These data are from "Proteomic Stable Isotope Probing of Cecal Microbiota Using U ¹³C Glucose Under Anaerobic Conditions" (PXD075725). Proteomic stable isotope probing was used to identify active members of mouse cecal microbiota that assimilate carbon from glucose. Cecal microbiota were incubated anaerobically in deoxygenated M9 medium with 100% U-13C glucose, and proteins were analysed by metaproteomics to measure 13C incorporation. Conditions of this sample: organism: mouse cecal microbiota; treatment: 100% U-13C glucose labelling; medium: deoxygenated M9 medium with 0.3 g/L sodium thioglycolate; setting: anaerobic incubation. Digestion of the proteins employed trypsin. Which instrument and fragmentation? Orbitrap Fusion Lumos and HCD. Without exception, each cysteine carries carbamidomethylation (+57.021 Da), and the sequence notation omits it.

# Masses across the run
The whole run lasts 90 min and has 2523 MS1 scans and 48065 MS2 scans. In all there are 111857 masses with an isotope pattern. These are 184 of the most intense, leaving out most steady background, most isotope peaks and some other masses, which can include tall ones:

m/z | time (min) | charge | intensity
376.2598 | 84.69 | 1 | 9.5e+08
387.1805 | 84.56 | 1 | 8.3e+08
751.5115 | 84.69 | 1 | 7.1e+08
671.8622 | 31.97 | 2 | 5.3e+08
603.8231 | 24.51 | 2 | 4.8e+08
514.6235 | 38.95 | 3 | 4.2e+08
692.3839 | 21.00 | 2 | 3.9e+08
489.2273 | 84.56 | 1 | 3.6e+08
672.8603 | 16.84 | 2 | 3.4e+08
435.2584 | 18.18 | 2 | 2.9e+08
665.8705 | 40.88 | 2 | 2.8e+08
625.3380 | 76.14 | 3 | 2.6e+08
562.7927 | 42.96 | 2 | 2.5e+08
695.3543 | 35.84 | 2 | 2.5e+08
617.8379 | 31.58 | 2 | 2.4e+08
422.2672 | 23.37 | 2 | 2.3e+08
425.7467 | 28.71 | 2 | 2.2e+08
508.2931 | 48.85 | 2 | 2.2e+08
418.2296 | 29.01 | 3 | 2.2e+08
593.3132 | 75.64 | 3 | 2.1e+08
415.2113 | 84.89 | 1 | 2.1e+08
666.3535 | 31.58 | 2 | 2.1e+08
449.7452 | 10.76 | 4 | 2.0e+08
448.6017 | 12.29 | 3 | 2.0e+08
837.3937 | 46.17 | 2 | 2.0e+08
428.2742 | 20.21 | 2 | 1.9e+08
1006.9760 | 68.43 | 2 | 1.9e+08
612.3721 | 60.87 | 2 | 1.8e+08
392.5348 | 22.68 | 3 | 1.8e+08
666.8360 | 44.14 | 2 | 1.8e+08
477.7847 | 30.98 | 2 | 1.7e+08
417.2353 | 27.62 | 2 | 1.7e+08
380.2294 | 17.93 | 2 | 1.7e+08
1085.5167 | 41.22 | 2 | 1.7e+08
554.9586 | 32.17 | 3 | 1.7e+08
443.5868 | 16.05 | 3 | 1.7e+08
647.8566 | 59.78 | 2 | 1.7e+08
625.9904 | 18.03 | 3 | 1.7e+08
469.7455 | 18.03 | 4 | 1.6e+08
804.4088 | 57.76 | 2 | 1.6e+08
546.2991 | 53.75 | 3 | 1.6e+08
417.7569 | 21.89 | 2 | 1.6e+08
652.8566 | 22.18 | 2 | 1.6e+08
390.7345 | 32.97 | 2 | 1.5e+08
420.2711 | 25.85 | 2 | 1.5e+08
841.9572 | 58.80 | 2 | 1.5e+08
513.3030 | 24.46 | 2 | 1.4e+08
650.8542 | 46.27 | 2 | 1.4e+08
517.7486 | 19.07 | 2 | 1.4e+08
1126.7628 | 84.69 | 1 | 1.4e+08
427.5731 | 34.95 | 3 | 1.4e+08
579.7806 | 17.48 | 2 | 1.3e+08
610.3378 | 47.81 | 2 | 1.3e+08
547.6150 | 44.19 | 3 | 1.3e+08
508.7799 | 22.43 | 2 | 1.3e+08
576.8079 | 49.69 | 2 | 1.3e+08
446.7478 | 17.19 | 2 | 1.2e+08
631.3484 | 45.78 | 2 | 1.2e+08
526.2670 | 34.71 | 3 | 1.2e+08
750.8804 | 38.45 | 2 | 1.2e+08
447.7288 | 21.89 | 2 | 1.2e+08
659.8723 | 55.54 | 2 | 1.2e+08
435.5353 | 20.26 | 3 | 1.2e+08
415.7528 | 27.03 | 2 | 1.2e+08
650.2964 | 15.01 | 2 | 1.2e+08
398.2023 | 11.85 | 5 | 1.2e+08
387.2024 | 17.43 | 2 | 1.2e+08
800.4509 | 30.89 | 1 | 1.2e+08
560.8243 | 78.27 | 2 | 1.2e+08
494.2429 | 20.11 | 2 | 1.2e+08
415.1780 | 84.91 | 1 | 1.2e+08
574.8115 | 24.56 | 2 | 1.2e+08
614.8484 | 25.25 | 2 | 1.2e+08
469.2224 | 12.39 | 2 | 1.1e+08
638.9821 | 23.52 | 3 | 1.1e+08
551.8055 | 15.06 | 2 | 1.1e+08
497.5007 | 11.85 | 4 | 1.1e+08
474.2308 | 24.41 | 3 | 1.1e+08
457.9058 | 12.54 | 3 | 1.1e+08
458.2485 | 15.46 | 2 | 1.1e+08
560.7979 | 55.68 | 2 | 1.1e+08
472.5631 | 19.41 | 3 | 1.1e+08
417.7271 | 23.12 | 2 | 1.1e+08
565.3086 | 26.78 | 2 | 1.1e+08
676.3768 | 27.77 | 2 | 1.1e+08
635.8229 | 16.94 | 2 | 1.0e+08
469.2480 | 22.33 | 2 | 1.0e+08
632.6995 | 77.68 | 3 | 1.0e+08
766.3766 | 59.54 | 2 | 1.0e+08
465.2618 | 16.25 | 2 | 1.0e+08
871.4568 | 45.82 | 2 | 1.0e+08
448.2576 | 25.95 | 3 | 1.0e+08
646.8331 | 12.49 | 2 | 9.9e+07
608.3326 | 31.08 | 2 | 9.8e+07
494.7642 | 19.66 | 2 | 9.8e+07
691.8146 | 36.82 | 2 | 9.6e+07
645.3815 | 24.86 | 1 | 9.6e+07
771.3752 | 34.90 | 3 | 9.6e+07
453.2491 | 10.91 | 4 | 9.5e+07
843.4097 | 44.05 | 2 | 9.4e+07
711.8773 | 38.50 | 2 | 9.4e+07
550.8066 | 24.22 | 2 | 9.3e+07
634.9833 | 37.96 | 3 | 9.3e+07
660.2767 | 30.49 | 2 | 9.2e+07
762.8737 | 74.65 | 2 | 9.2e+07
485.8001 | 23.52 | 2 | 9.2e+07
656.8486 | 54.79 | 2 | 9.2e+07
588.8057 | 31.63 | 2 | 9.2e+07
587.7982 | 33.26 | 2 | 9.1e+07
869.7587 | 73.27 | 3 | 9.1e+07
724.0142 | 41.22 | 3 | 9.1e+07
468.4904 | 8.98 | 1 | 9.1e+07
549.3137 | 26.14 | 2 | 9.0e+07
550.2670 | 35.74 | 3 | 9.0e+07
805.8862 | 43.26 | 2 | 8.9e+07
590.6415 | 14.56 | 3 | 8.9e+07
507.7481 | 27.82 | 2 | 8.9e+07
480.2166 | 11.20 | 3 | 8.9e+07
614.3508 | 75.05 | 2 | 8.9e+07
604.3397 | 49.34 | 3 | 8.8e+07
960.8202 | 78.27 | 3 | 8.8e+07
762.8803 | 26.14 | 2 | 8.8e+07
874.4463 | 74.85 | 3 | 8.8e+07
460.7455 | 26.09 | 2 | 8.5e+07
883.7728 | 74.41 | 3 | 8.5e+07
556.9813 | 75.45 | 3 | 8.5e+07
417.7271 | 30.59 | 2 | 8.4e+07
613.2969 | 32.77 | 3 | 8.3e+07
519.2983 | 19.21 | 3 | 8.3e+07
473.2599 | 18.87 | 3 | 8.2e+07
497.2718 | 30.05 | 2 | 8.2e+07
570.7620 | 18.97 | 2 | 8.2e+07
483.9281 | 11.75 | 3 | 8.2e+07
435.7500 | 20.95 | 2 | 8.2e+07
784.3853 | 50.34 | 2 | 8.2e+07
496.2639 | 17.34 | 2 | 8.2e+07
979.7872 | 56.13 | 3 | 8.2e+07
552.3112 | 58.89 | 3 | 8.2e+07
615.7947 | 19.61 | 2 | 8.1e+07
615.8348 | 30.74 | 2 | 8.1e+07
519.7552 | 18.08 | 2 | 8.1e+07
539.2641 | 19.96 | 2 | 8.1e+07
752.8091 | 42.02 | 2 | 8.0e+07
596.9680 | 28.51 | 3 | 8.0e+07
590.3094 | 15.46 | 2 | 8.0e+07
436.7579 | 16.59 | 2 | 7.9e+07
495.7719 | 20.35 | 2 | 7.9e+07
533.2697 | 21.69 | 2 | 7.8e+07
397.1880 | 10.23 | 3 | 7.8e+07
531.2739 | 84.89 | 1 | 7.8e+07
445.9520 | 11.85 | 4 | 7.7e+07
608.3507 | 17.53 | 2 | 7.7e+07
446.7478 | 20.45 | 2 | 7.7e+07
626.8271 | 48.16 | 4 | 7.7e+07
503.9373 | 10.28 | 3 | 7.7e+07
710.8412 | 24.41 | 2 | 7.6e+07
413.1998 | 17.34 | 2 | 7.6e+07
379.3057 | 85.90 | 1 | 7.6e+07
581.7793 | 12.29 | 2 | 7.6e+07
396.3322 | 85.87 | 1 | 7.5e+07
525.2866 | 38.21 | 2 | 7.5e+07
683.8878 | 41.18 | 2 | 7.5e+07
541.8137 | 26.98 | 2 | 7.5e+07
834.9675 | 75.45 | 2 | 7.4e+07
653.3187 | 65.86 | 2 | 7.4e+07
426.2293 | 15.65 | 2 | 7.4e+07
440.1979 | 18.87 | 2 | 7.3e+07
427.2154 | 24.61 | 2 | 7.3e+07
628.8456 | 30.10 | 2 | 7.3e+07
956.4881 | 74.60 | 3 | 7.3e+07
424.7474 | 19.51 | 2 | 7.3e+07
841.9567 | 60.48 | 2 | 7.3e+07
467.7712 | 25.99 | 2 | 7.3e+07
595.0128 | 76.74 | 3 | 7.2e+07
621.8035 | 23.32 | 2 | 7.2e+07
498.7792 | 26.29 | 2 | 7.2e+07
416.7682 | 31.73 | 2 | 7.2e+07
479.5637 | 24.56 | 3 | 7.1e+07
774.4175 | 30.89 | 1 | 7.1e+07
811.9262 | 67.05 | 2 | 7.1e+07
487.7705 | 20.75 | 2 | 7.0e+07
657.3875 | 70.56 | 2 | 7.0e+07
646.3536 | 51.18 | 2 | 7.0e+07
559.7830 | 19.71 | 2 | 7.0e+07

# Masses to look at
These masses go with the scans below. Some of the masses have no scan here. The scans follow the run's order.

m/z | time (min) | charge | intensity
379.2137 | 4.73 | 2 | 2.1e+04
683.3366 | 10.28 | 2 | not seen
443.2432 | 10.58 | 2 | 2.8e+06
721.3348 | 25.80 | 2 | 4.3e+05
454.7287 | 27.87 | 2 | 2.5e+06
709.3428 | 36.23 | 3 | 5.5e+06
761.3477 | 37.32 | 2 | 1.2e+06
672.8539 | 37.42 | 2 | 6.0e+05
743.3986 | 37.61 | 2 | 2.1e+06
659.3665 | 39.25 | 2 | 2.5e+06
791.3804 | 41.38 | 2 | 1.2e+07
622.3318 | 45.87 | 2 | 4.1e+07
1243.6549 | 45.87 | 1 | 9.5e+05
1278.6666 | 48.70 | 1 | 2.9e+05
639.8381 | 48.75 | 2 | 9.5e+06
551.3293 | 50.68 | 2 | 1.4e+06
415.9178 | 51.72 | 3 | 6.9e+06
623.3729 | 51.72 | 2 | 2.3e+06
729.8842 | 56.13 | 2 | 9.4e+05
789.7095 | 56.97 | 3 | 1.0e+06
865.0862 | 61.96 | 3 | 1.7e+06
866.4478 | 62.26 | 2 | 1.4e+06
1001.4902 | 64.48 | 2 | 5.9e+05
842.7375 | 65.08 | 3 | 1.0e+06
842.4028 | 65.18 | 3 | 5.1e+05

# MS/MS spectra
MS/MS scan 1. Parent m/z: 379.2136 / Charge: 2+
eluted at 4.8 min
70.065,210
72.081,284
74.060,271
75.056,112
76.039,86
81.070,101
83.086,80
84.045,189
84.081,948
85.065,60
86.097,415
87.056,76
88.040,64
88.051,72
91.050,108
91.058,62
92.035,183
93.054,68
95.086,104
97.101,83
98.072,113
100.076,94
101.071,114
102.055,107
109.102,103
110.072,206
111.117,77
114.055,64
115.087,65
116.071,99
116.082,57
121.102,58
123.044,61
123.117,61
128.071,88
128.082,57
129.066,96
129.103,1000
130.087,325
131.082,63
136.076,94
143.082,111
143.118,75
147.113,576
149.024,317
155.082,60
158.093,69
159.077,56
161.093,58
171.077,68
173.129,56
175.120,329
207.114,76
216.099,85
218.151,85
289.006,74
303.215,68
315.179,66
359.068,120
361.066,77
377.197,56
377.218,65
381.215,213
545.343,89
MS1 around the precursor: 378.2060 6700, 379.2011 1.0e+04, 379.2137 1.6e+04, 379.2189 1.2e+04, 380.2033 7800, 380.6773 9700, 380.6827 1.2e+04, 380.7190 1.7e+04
Match: none found

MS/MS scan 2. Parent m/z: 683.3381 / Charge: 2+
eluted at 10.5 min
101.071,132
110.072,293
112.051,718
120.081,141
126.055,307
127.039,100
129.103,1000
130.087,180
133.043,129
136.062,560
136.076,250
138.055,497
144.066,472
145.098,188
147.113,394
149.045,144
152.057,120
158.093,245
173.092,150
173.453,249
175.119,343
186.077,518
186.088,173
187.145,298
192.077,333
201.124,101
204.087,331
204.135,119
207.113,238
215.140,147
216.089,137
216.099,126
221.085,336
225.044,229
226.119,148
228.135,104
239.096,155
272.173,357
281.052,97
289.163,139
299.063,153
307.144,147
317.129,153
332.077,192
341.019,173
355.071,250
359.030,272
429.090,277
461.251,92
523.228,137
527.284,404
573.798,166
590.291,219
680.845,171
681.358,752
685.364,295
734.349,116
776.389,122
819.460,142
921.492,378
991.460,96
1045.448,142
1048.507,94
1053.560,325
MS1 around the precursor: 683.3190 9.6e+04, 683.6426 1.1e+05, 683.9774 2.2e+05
Match: NAMQPHTNPVTR
Est. probability: 0.60
Alternatives: nothing close
Explained peaks:
- y8, 921.492
- y1, 175.119
- H immonium, 110.072
- a2, 158.093
- b2, 186.088
- b3, 317.129
- Q immonium, 101.071
- y8++, 461.251

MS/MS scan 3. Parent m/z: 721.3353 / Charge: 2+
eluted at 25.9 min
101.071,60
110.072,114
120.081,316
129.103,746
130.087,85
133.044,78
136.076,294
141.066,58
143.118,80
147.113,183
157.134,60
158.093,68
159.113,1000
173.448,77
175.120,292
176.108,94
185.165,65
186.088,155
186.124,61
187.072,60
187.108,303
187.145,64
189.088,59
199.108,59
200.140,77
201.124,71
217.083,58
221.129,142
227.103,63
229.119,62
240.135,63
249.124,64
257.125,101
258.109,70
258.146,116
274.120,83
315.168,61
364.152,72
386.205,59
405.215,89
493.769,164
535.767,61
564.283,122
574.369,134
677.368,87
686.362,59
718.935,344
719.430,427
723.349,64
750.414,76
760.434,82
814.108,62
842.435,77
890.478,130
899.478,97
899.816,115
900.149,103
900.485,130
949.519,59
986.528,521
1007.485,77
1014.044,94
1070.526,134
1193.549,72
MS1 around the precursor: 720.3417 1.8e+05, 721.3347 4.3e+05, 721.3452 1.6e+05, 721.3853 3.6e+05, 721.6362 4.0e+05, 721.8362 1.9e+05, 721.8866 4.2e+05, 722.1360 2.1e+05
Match: FTDASNELGTQMK
Est. probability: 0.90
Alternatives: nothing close
Explained peaks:
- y1-H2O, 129.103
- F immonium, 120.081
- y1, 147.113
- a2, 221.129
- y5, 564.283
- y6, 677.368
- y1-NH3, 130.087
- y9, 1007.485
- y11, 1193.549
- b3, 364.152
- b2, 249.124
- Q immonium, 101.071

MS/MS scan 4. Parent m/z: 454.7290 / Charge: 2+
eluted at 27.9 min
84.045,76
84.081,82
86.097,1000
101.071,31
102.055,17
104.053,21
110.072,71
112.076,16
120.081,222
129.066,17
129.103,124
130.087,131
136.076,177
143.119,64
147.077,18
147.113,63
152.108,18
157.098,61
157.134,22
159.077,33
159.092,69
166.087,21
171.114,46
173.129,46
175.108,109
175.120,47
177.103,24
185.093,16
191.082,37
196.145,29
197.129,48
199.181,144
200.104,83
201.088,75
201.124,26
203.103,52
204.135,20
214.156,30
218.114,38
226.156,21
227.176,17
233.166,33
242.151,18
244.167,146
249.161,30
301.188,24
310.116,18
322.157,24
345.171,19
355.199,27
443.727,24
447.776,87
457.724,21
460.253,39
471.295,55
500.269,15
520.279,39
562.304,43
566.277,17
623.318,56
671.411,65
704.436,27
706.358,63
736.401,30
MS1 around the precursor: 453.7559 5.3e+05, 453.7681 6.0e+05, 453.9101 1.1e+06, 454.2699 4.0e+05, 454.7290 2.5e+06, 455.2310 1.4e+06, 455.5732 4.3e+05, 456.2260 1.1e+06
Match: TTWFEPK
Est. probability: 0.95
Alternatives: nothing close
Explained peaks:
- F immonium, 120.081
- y2, 244.167
- y1-NH3, 130.087
- y1-H2O, 129.103
- a2, 175.108
- K-NH3 immonium, 84.081
- E-H2O immonium, 84.045
- W immonium, 159.092
- y5, 706.358
- y1, 147.113
- b2, 203.103
- y4, 520.279
- y3-H2O, 355.199
- y2-H2O, 226.156
- y5-NH3++, 345.171
- E immonium, 102.055
- b2-H2O, 185.093

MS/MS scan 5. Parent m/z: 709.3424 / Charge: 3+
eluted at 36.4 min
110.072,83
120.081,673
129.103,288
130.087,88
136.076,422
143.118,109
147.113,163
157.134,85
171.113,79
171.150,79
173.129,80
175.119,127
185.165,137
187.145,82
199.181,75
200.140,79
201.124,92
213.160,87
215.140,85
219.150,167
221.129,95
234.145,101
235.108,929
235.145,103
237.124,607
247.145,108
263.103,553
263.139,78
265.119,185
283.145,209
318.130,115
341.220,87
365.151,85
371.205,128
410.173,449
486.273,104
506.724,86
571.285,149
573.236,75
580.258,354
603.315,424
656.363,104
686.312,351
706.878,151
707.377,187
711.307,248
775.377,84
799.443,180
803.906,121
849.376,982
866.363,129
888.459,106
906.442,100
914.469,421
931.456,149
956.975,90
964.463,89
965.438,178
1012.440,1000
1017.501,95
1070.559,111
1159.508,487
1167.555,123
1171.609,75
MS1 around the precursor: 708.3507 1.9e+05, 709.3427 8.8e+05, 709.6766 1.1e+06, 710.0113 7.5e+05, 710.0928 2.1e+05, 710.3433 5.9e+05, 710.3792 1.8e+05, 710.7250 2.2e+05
Match: TYDGNYAGLTGVGSSGASALHK
Est. probability: 0.90
Alternatives: nothing close
Explained peaks:
- a2, 237.124
- Y immonium, 136.076
- y10, 914.469
- y1-H2O, 129.103
- y16++ iso1, 707.377
- b2, 265.119
- y1, 147.113
- y16++, 706.878
- y20++, 931.456
- y12, 1070.559
- y1-NH3, 130.087
- H immonium, 110.072
- y13, 1171.609

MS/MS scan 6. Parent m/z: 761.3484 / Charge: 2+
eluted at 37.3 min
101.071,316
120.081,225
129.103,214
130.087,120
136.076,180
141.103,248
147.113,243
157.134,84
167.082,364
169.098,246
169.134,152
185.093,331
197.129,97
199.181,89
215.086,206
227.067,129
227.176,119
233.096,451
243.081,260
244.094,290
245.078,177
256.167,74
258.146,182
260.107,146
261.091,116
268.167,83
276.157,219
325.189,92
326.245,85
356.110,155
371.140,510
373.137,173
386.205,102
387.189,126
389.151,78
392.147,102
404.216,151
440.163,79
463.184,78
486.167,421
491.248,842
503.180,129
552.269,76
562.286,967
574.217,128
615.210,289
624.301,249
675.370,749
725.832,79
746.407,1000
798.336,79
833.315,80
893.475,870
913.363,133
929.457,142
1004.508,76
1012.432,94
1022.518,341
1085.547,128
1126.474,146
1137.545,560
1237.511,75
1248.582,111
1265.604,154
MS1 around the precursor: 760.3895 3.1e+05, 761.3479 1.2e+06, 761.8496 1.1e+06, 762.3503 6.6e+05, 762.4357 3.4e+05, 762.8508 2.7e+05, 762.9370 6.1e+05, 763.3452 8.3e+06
Match: APVQNVDMDEFEK
Est. probability: 0.90
Alternatives: nothing close
Explained peaks:
- Q immonium, 101.071
- a2, 141.103
- b2, 169.098
- y1, 147.113
- F immonium, 120.081
- y2, 276.157
- y1-H2O, 129.103
- y2-H2O, 258.146
- y9, 1126.474
- y7, 913.363
- y1-NH3, 130.087
- y8, 1012.432
- b3, 268.167
- y6, 798.336
- y12++, 725.832
- y4, 552.269
- y10-NH3, 1237.511

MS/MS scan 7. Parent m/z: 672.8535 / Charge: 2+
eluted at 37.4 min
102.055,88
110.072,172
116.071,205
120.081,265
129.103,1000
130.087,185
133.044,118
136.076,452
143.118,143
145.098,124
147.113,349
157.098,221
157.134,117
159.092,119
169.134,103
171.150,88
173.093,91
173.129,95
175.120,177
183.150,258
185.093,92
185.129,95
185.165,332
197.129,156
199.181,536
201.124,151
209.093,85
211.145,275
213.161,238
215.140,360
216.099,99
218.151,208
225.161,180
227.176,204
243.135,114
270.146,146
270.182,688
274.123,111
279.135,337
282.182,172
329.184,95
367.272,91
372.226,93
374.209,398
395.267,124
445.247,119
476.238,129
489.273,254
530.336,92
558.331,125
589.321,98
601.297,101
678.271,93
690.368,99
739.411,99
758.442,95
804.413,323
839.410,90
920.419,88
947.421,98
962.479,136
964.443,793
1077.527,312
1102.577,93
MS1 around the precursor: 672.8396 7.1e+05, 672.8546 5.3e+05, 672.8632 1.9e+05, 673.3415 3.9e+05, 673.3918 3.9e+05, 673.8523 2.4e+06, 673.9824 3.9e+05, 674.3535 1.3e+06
Match: EITNEAIQDAIK
Est. probability: 0.35
Alternatives: IEEAKANLEAEK (0.10)
Explained peaks, taking the likeliest candidate:
- y1-H2O, 129.103
- a2, 215.140
- y1, 147.113
- y1-NH3, 130.087
- b2, 243.135
- y7, 758.442
- y10, 1102.577
- a1, 102.055

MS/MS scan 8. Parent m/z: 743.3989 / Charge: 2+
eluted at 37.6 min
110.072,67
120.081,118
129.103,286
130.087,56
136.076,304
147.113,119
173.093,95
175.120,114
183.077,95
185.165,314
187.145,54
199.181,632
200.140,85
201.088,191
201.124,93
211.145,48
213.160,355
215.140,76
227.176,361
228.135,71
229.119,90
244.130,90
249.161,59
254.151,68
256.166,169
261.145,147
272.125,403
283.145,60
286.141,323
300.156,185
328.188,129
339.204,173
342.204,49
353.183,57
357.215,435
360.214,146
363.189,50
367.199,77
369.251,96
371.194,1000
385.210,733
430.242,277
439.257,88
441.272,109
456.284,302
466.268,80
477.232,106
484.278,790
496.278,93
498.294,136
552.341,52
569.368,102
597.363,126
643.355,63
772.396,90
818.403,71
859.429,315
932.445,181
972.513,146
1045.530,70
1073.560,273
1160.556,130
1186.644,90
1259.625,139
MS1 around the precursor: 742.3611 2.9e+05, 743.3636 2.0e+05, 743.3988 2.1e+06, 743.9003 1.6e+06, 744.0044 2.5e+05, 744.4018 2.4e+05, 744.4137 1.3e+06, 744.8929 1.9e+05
Match: AVEITLADIARQGE
Est. probability: 0.70
Alternatives: nothing close
Explained peaks:
- y8, 859.429
- y10, 1073.560
- b3, 300.156
- y9, 972.513
- b5-H2O, 496.278
- y11, 1186.644

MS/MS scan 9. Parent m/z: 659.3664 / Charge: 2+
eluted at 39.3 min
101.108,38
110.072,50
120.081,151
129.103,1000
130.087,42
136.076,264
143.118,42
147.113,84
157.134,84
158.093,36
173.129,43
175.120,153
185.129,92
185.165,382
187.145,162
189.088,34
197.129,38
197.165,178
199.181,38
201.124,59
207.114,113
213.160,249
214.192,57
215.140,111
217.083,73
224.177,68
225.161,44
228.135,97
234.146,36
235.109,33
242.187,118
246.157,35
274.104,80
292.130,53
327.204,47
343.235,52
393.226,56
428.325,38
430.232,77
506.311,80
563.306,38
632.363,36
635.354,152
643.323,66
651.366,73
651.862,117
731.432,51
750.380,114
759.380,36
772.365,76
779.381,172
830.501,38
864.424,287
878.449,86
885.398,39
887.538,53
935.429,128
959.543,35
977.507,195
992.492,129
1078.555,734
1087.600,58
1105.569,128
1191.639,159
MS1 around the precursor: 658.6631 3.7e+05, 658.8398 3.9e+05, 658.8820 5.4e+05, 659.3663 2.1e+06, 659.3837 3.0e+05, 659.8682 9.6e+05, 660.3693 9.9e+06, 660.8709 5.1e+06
Match: IVINVSESELSK
Est. probability: 0.99
Alternatives: nothing close
Explained peaks:
- y1-H2O, 129.103
- a2, 185.165
- b2, 213.160
- y7, 779.381
- y9, 992.492
- y10, 1105.569
- y8, 878.449
- y1, 147.113
- y1-NH3, 130.087
- K immonium, 101.108
- y5, 563.306
- y2, 234.146

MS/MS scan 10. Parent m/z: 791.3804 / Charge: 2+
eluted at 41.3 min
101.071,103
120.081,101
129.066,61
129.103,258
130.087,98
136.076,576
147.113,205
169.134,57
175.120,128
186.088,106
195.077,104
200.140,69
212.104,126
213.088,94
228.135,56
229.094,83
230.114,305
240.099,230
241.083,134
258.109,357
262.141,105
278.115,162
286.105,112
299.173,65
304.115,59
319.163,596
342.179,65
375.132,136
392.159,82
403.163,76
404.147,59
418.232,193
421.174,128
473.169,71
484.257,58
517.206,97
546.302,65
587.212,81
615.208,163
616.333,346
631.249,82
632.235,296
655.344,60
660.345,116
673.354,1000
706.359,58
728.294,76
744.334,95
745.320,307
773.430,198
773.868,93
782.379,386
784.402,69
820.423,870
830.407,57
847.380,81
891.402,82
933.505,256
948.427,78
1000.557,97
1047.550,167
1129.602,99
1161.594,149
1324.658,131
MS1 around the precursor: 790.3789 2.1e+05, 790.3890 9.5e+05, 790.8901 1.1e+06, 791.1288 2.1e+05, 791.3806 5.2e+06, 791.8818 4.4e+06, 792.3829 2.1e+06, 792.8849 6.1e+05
Match: QEYNNLFGPTVGDK
Est. probability: 0.99
Alternatives: nothing close
Explained peaks:
- y7, 673.354
- y8, 820.423
- y3, 319.163
- Y immonium, 136.076
- parent-H2O++, 782.379
- b2, 258.109
- y6, 616.333
- b6-NH3, 745.320
- a2, 230.114
- b5-NH3, 632.235
- y1-H2O, 129.103
- y9, 933.505
- b2-H2O, 240.099
- y1, 147.113
- y4, 418.232
- y10, 1047.550
- YN internal, 278.115
- y11, 1161.594
- b2-NH3, 241.083
- y12, 1324.658
- b3, 421.174
- y2, 262.141
- a1, 101.071
- F immonium, 120.081
- y1-NH3, 130.087
- b4-H2O, 517.206
- b6-H2O, 744.334
- NN internal, 229.094
- b7-H2O, 891.402
- YNN internal, 392.159
- b5-H2O, 631.249
- b8-H2O, 948.427
- b3-H2O, 403.163
- NL-CO internal, 200.140
- NNL internal, 342.179
- y7-H2O, 655.344
- b3-NH3, 404.147
- NL internal, 228.135

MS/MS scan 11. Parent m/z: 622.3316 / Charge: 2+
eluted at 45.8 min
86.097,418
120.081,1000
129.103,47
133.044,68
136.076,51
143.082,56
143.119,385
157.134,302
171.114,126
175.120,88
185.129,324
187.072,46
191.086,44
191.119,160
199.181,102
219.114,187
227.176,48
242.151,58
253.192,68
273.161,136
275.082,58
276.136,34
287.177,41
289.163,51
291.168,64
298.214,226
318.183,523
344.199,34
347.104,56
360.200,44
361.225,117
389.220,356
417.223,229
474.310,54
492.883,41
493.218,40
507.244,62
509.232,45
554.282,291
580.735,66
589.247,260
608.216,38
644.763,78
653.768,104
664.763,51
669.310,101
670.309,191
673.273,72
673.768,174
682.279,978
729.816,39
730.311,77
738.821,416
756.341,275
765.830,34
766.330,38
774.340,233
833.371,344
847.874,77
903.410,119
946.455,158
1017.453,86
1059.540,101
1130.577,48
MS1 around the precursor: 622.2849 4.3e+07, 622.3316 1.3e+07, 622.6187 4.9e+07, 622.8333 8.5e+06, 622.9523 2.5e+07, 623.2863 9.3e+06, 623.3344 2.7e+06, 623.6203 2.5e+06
Match: IALLYYTDGSK
Est. probability: 0.99
Alternatives: nothing close
Explained peaks:
- L/I immonium, 86.097
- y7, 833.371
- b2, 185.129
- a2, 157.134
- b3, 298.214
- y6, 670.309
- y8, 946.455
- y9, 1059.540
- y3, 291.168
- y5, 507.244
- Y immonium, 136.076
- y10, 1130.577
- y1-H2O, 129.103
Another precursor seems to contribute: GLFAIGECNFSDHGANR (3+, m/z 622.28): b2 171.114, y1 175.120, y2 289.163, b3 318.183, y3 360.200, b4 389.220, y4 417.223, y5 554.282, y6 669.310, y7 756.341, y8 903.410, y9 1017.453

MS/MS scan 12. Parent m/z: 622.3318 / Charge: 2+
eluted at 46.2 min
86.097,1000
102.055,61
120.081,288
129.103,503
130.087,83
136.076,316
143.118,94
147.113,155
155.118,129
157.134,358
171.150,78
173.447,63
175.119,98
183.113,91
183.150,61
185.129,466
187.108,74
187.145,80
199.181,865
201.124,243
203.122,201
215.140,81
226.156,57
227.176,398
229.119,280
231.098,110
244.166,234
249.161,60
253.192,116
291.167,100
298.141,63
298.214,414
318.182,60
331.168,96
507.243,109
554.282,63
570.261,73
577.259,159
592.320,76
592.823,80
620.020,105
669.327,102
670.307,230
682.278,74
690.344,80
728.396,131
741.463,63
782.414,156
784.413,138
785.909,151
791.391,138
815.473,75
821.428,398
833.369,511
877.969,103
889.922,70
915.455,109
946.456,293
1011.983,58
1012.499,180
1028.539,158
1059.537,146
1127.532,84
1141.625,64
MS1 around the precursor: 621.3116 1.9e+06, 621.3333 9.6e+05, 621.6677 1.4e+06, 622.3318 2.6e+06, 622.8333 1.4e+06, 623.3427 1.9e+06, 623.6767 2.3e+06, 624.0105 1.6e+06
The same precursor as scan 11 and at about the same time. Recurring here: that scan's b2, b3, y3, y5, y6, y7, y8 and y9.
Match: IALLYYTDGSK
Est. probability: 0.99
Alternatives: nothing close
Explained peaks:
- L/I immonium, 86.097
- y7, 833.369
- y1-H2O, 129.103
- b2, 185.129
- b3, 298.214
- a2, 157.134
- Y immonium, 136.076
- y8, 946.456
- y6, 670.307
- y1, 147.113
- y9, 1059.537
- y5, 507.243
- y3, 291.167
- y1-NH3, 130.087
Another precursor seems to contribute: IDTELVEMYK (2+, m/z 620.81): b2 229.119, y4 570.261, y5 669.327, y6 782.414, y8 1012.499, y9 1127.532

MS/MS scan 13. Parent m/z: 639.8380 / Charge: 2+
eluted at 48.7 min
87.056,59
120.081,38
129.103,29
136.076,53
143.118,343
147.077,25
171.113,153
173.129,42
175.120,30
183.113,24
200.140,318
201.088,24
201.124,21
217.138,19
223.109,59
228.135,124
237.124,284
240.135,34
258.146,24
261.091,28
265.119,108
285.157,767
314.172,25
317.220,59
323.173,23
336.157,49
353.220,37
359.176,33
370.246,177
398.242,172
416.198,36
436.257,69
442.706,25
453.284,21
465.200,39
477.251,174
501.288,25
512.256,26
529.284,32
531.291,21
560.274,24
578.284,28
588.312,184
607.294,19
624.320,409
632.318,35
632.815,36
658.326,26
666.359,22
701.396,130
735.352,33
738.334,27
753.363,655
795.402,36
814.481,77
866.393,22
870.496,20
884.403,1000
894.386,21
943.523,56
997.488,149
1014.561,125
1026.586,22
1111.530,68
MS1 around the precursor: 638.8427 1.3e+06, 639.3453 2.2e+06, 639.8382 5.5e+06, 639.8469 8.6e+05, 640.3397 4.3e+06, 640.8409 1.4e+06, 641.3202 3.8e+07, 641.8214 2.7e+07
Match: TYAELIGNIER
Est. probability: 0.99
Alternatives: nothing close
Explained peaks:
- a2, 237.124
- y5, 588.312
- y6, 701.396
- y9, 1014.561
- b2, 265.119
- y7, 814.481
- N immonium, 87.056
- y8, 943.523
- Y immonium, 136.076
- b3, 336.157
- b4, 465.200
- y1, 175.120
- b5, 578.284
- b5-H2O, 560.274
- y4, 531.291

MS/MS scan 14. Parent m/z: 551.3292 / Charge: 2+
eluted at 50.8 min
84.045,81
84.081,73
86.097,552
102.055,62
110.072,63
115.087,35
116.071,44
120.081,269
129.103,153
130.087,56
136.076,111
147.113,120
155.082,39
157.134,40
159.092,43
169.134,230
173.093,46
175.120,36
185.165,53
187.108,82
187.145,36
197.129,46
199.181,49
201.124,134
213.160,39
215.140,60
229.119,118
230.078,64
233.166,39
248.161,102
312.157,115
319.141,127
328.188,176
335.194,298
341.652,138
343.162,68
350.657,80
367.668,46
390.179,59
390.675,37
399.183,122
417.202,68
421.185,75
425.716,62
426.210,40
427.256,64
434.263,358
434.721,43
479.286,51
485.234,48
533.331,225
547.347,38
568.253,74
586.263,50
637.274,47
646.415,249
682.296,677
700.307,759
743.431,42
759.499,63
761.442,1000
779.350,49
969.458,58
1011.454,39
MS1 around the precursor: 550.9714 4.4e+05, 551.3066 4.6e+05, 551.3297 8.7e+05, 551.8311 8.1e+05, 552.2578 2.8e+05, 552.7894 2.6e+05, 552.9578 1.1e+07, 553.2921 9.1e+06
Match: NDLLVISSIK
Est. probability: 0.95
Alternatives: nothing close
Explained peaks:
- L/I immonium, 86.097
- y4, 434.263
- y6, 646.415
- y1-H2O, 129.103
- y1, 147.113
- K-NH3 immonium, 84.081
- b3, 343.162
- b2, 230.078
- y7, 759.499
- y1-NH3, 130.087
- y5, 547.347

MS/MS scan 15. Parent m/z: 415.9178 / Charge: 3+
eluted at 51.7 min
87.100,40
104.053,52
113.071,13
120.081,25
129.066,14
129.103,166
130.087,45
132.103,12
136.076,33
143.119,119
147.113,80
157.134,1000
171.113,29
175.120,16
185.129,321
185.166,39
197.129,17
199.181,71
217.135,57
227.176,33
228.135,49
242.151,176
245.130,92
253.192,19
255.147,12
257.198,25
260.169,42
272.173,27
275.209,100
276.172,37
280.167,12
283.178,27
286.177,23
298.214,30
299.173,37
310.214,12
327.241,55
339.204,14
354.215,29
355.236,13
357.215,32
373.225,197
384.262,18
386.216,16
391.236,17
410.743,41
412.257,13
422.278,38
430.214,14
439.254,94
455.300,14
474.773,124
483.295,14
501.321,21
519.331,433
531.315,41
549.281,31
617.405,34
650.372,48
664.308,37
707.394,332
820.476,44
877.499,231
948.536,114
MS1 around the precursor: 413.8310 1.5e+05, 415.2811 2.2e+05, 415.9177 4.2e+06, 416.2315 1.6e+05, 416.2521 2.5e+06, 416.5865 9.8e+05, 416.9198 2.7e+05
Match: ALLAGLGMPFKK
Est. probability: 0.99
Alternatives: nothing close
Explained peaks:
- a2, 157.134
- y4, 519.331
- y6, 707.394
- b2, 185.129
- y8, 877.499
- PFK internal, 373.225
- LAG internal, 242.151
- y1-H2O, 129.103
- y9++, 474.773
- GL-CO internal, 143.119
- y9, 948.536
- y2, 275.209
- y8++, 439.254
- PF internal, 245.130
- y1, 147.113
- LL-CO internal, 199.181
- PF-CO internal, 217.135
- M immonium, 104.053
- GLG internal, 228.135
- y5, 650.372
- y1-NH3, 130.087
- y7, 820.476
- y4++, 260.169
- y7++, 410.743
- y10++, 531.315
- y3, 422.278
- FK internal, 276.172
- AGLG internal, 299.173
- LL internal, 227.176
- b3, 298.214
- GL internal, 171.113
- F immonium, 120.081
- y2-H2O, 257.198
- y4-H2O, 501.321
- AG internal, 129.066
- LLAG internal, 355.236

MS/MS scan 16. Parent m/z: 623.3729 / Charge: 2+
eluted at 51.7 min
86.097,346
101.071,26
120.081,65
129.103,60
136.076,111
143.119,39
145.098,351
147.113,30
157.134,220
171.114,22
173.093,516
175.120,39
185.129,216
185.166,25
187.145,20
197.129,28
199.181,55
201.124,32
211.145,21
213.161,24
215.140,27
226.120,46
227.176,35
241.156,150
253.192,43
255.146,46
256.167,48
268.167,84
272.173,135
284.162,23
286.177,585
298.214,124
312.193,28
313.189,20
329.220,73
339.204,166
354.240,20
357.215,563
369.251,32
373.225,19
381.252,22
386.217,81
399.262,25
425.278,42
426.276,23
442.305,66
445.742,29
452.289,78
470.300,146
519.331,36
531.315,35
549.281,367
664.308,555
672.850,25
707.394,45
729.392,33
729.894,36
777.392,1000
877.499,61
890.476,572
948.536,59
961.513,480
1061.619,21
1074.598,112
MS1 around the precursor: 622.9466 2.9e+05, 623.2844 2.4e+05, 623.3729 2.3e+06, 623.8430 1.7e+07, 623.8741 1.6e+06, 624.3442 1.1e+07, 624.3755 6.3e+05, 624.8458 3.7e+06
The same neutral mass as scan 15, at another charge and at about the same time. The peaks in common include scan 15's b2, b3, y1, y4, y6, y8, y9 and y10++.
Match: ALLAGLGMPFKK
Est. probability: 0.99
Alternatives: nothing close
Explained peaks:
- L/I immonium, 86.097
- a2, 157.134
- b2, 185.129
- b3, 298.214
- F immonium, 120.081
- y8, 877.499
- y1-H2O, 129.103
- y9, 948.536
- y6, 707.394
- y4, 519.331
- y10++, 531.315
- b4, 369.251
- y1, 147.113
- b5, 426.276
- y10, 1061.619
Another precursor seems to contribute: TALAILDYNPR (2+, m/z 623.84): b2 173.093, y1 175.120, y2 272.173, b3 286.177, b4 357.215, y3 386.217, b5 470.300, y4 549.281, y5 664.308, y6 777.392, y7 890.476, y8 961.513, y9 1074.598

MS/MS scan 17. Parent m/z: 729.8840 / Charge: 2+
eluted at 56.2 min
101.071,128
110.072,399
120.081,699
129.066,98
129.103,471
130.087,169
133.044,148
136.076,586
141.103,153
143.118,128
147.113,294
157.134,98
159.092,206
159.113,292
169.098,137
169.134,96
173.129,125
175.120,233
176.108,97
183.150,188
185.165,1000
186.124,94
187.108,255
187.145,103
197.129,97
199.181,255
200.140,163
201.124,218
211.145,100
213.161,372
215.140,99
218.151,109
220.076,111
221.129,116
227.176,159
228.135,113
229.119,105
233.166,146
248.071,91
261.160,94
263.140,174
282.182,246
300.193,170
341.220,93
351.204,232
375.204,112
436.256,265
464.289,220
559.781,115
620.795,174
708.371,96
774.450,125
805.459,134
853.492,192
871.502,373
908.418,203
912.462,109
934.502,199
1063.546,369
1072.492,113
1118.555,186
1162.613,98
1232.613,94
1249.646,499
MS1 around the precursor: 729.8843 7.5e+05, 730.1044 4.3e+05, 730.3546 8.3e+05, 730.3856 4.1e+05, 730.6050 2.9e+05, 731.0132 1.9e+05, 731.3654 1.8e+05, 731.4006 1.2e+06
Match: LLNPLGEETSVMR
Est. probability: 0.55
Alternatives: nothing close
Explained peaks:
- a2, 199.181
- y1, 175.120
- y8, 908.418
- y10, 1118.555
- b2, 227.176
- y10++, 559.781
- b3, 341.220

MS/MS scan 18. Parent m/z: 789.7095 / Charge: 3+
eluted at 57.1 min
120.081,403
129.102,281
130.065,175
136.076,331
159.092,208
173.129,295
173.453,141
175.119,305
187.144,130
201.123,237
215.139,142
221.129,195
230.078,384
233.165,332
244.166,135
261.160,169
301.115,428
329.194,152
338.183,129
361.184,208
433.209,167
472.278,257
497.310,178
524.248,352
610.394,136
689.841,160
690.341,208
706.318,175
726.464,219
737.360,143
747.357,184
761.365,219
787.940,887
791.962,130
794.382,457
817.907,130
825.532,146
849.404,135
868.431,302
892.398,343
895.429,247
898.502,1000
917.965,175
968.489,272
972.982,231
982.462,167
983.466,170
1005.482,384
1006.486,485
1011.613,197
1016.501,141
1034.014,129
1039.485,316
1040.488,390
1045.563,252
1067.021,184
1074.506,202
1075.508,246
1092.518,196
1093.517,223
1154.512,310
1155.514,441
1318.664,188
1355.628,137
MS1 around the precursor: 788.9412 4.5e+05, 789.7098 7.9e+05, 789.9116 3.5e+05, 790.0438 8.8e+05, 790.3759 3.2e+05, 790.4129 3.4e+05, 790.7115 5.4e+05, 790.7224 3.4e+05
Match: NDAMTVTLSANNFLQGHNTYR
Est. probability: 0.99
Alternatives: nothing close
Explained peaks:
- b3, 301.115
- F immonium, 120.081
- b2, 230.078
- Y immonium, 136.076
- y1, 175.119
- y15++, 868.431
- y17++, 968.489
- y13++, 761.365
- y6, 747.357
- y16++, 917.965
- y14++, 817.907
- y2, 338.183
- y18++, 1034.014
Another precursor seems to contribute: LFGDTFPAGTLSGAPK (2+, m/z 789.91): y2 244.166, b2 261.160, b4 433.209, y10 898.502, y11 1045.563, y14 1318.664

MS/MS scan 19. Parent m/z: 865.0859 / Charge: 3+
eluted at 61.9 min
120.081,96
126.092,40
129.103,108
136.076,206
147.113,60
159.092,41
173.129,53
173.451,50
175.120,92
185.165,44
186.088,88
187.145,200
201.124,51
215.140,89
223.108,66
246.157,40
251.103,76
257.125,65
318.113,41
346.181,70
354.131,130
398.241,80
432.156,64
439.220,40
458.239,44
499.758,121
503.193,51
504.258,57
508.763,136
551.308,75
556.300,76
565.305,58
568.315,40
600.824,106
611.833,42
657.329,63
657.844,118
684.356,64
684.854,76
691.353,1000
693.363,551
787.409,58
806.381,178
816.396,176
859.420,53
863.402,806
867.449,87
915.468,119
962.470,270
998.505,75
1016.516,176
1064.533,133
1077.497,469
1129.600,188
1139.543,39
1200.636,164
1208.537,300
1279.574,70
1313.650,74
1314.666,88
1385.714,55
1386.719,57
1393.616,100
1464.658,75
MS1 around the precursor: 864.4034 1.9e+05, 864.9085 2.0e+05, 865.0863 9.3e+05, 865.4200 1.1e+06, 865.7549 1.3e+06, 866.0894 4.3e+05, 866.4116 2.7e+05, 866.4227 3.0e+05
Match: YSPRPSVQTIANAMDVGDPSNFAR
Est. probability: 0.99
Alternatives: nothing close
Explained peaks:
- y6, 691.353
- y8, 863.402
- b13++, 693.363
- y10, 1077.497
- y11, 1208.537
- y9, 962.470
- Y immonium, 136.076
- TI-CO internal, 187.145
- b10, 1129.600
- y7, 806.381
- b15++, 816.396
- b9, 1016.516
- b11, 1200.636
- b9++, 508.763
- b9-H2O++, 499.758
- b8, 915.468
- b12++, 657.844
- b11++, 600.824
- y13, 1393.616
- F immonium, 120.081
- y1, 175.120
- TI internal, 215.140
- AN internal, 186.088
- b2, 251.103
- b10-H2O++, 556.300
- b13-NH3++, 684.854
- y14, 1464.658
- b9-H2O, 998.505
- y6++, 346.181
- y12, 1279.574
- a2, 223.108
- ANA internal, 257.125
- NAMD internal, 432.156
- b13-H2O++, 684.356
- b10++, 565.305
- b7, 787.409
- b4, 504.258
- b13 iso1, 1386.719
- b13, 1385.714
- parent-NH3+++, 859.420
- b8++, 458.239
- AMD internal, 318.113
- y2, 246.157

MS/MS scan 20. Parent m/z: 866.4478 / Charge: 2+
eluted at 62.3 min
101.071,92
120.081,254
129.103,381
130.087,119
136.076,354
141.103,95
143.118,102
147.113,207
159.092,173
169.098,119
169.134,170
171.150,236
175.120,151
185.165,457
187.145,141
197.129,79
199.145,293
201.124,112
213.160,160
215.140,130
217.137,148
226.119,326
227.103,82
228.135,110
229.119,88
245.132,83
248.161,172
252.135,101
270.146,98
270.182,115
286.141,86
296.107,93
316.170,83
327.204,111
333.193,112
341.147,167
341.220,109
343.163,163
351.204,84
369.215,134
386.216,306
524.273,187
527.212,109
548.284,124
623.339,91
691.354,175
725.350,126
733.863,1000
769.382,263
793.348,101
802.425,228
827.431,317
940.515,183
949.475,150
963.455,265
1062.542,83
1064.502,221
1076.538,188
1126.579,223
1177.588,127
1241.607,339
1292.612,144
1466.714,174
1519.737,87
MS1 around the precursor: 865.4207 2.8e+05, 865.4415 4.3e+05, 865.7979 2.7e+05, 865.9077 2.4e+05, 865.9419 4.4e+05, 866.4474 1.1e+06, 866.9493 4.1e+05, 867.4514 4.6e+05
Match: LVGGLDLDSNSINTWK
Est. probability: 0.99
Alternatives: nothing close
Explained peaks:
- a2, 185.165
- y1-H2O, 129.103
- y9, 1064.502
- y1, 147.113
- W immonium, 159.092
- GGLD internal, 343.163
- b2, 213.160
- y8, 949.475
- y11, 1292.612
- y10, 1177.588
- y4, 548.284
- y1-NH3, 130.087
- b3, 270.182
- y2, 333.193
- b4, 327.204
- GGL internal, 228.135
- y14, 1519.737
- y2-NH3, 316.170
Another precursor seems to contribute: DGIPATVIGIEYDPNR (2+, m/z 865.44): y1 175.120, b3 286.141, y3 386.216, y6 793.348, y8 963.455, y9 1076.538

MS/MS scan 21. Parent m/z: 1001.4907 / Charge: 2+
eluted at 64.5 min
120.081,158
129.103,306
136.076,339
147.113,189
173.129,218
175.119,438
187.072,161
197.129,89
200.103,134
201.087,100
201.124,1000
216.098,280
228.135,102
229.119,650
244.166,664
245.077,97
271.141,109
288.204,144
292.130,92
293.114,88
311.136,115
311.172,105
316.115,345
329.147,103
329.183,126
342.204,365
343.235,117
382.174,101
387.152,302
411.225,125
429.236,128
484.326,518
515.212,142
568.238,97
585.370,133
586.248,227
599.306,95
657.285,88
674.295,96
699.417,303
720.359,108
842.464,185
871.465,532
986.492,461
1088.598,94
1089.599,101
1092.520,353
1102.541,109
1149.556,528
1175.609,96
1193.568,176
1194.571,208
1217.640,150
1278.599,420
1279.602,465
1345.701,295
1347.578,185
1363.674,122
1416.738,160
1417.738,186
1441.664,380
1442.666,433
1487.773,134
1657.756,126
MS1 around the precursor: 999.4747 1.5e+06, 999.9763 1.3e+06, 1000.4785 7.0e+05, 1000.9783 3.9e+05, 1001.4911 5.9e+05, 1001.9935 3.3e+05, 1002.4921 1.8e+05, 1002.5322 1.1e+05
Match: ADEAQAAGADFVGAEELIPK
Est. probability: 0.90
Alternatives: nothing close
Explained peaks:
- y2, 244.166
- b3, 316.115
- y1-H2O, 129.103
- b4, 387.152
- y13, 1345.701
- b6, 586.248
- y1, 147.113
- y14 iso1, 1417.738
- b2, 187.072
- y14, 1416.738
- F immonium, 120.081
- y11, 1217.640
- b5, 515.212
- AAG internal, 200.103
- y15, 1487.773
- EAQ-H2O internal, 311.136
- AQA internal, 271.141
- EAQ internal, 329.147
- VGA internal, 228.135
- b6-H2O, 568.238
- b7, 657.285

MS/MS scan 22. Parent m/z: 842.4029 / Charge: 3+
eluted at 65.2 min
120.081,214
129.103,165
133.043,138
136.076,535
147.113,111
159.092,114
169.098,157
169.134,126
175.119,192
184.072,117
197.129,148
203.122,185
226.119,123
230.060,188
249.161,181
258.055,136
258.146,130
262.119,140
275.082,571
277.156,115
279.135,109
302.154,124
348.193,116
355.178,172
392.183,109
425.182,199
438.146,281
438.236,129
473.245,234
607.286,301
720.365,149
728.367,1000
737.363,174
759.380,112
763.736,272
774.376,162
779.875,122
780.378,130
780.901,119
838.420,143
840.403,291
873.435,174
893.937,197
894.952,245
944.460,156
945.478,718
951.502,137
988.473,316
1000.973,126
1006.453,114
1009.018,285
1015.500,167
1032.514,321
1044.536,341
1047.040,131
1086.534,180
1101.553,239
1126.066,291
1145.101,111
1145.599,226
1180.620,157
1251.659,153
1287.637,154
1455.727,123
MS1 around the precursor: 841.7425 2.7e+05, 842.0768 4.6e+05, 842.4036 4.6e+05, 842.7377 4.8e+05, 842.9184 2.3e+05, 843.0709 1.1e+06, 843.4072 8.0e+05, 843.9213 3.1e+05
Match: CNYADLLDTHAASGADVSILYQK
Est. probability: 0.99
Alternatives: nothing close
Explained peaks:
- b2, 275.082
- Y immonium, 136.076
- y20++, 1044.536
- y21++, 1126.066
- y19++, 1009.018
- b3, 438.146
- y17++, 894.952
- y1-H2O, 129.103
- y11, 1180.620
- y12, 1251.659
- y16++, 838.420
- a1, 133.043
- y18++, 951.502
- b2-NH3, 258.055
- y2-NH3, 258.146
- y3, 438.236
- y15++, 780.901
- y1, 147.113

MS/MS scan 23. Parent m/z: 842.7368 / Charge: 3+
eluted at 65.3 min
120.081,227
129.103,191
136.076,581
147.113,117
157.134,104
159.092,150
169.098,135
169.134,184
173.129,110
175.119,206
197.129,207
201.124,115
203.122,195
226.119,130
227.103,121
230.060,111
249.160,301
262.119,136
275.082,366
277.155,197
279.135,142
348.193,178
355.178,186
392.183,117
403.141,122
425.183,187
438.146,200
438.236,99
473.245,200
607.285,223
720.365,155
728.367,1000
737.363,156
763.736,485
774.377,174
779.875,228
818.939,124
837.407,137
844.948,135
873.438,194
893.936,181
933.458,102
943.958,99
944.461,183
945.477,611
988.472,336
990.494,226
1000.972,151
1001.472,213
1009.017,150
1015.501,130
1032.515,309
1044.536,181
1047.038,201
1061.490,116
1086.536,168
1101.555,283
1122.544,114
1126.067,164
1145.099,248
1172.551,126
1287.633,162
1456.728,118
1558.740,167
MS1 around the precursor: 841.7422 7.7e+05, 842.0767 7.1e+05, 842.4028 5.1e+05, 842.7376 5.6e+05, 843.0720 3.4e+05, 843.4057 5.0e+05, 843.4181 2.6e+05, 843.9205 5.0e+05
Match: CNYADLLDTHAASGADVSILYQK as its M+1 isotope
Est. probability: 0.60
Alternatives: nothing close
Explained peaks:
- Y immonium, 136.076
- b2, 275.082
- b3, 438.146
- y1-H2O, 129.103
- y20++, 1044.536
- y21++, 1126.067
- y19++, 1009.017
- y1, 147.113
- y3, 438.236

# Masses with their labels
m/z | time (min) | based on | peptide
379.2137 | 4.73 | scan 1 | unlabelled
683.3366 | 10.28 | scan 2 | NAMQPHTNPVTR (uncertain)
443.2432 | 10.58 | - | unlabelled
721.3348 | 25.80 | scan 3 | FTDASNELGTQMK
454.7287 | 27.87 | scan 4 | TTWFEPK
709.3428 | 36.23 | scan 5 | TYDGNYAGLTGVGSSGASALHK
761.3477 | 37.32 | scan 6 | APVQNVDMDEFEK
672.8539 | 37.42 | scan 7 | EITNEAIQDAIK (only a guess)
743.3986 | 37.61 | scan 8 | AVEITLADIARQGE (uncertain)
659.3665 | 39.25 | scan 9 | IVINVSESELSK
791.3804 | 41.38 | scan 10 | QEYNNLFGPTVGDK
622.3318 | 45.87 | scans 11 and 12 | IALLYYTDGSK
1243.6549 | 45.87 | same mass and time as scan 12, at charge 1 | IALLYYTDGSK
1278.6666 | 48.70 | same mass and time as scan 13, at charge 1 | TYAELIGNIER
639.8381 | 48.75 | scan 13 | TYAELIGNIER
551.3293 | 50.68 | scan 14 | NDLLVISSIK
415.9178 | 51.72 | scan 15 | ALLAGLGMPFKK
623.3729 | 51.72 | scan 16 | ALLAGLGMPFKK
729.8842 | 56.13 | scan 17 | LLNPLGEETSVMR (uncertain)
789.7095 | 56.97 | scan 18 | NDAMTVTLSANNFLQGHNTYR
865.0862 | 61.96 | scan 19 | YSPRPSVQTIANAMDVGDPSNFAR
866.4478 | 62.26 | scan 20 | LVGGLDLDSNSINTWK
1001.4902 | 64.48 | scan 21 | ADEAQAAGADFVGAEELIPK
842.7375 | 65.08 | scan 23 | CNYADLLDTHAASGADVSILYQK as its M+1 isotope (uncertain)
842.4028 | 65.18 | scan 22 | CNYADLLDTHAASGADVSILYQK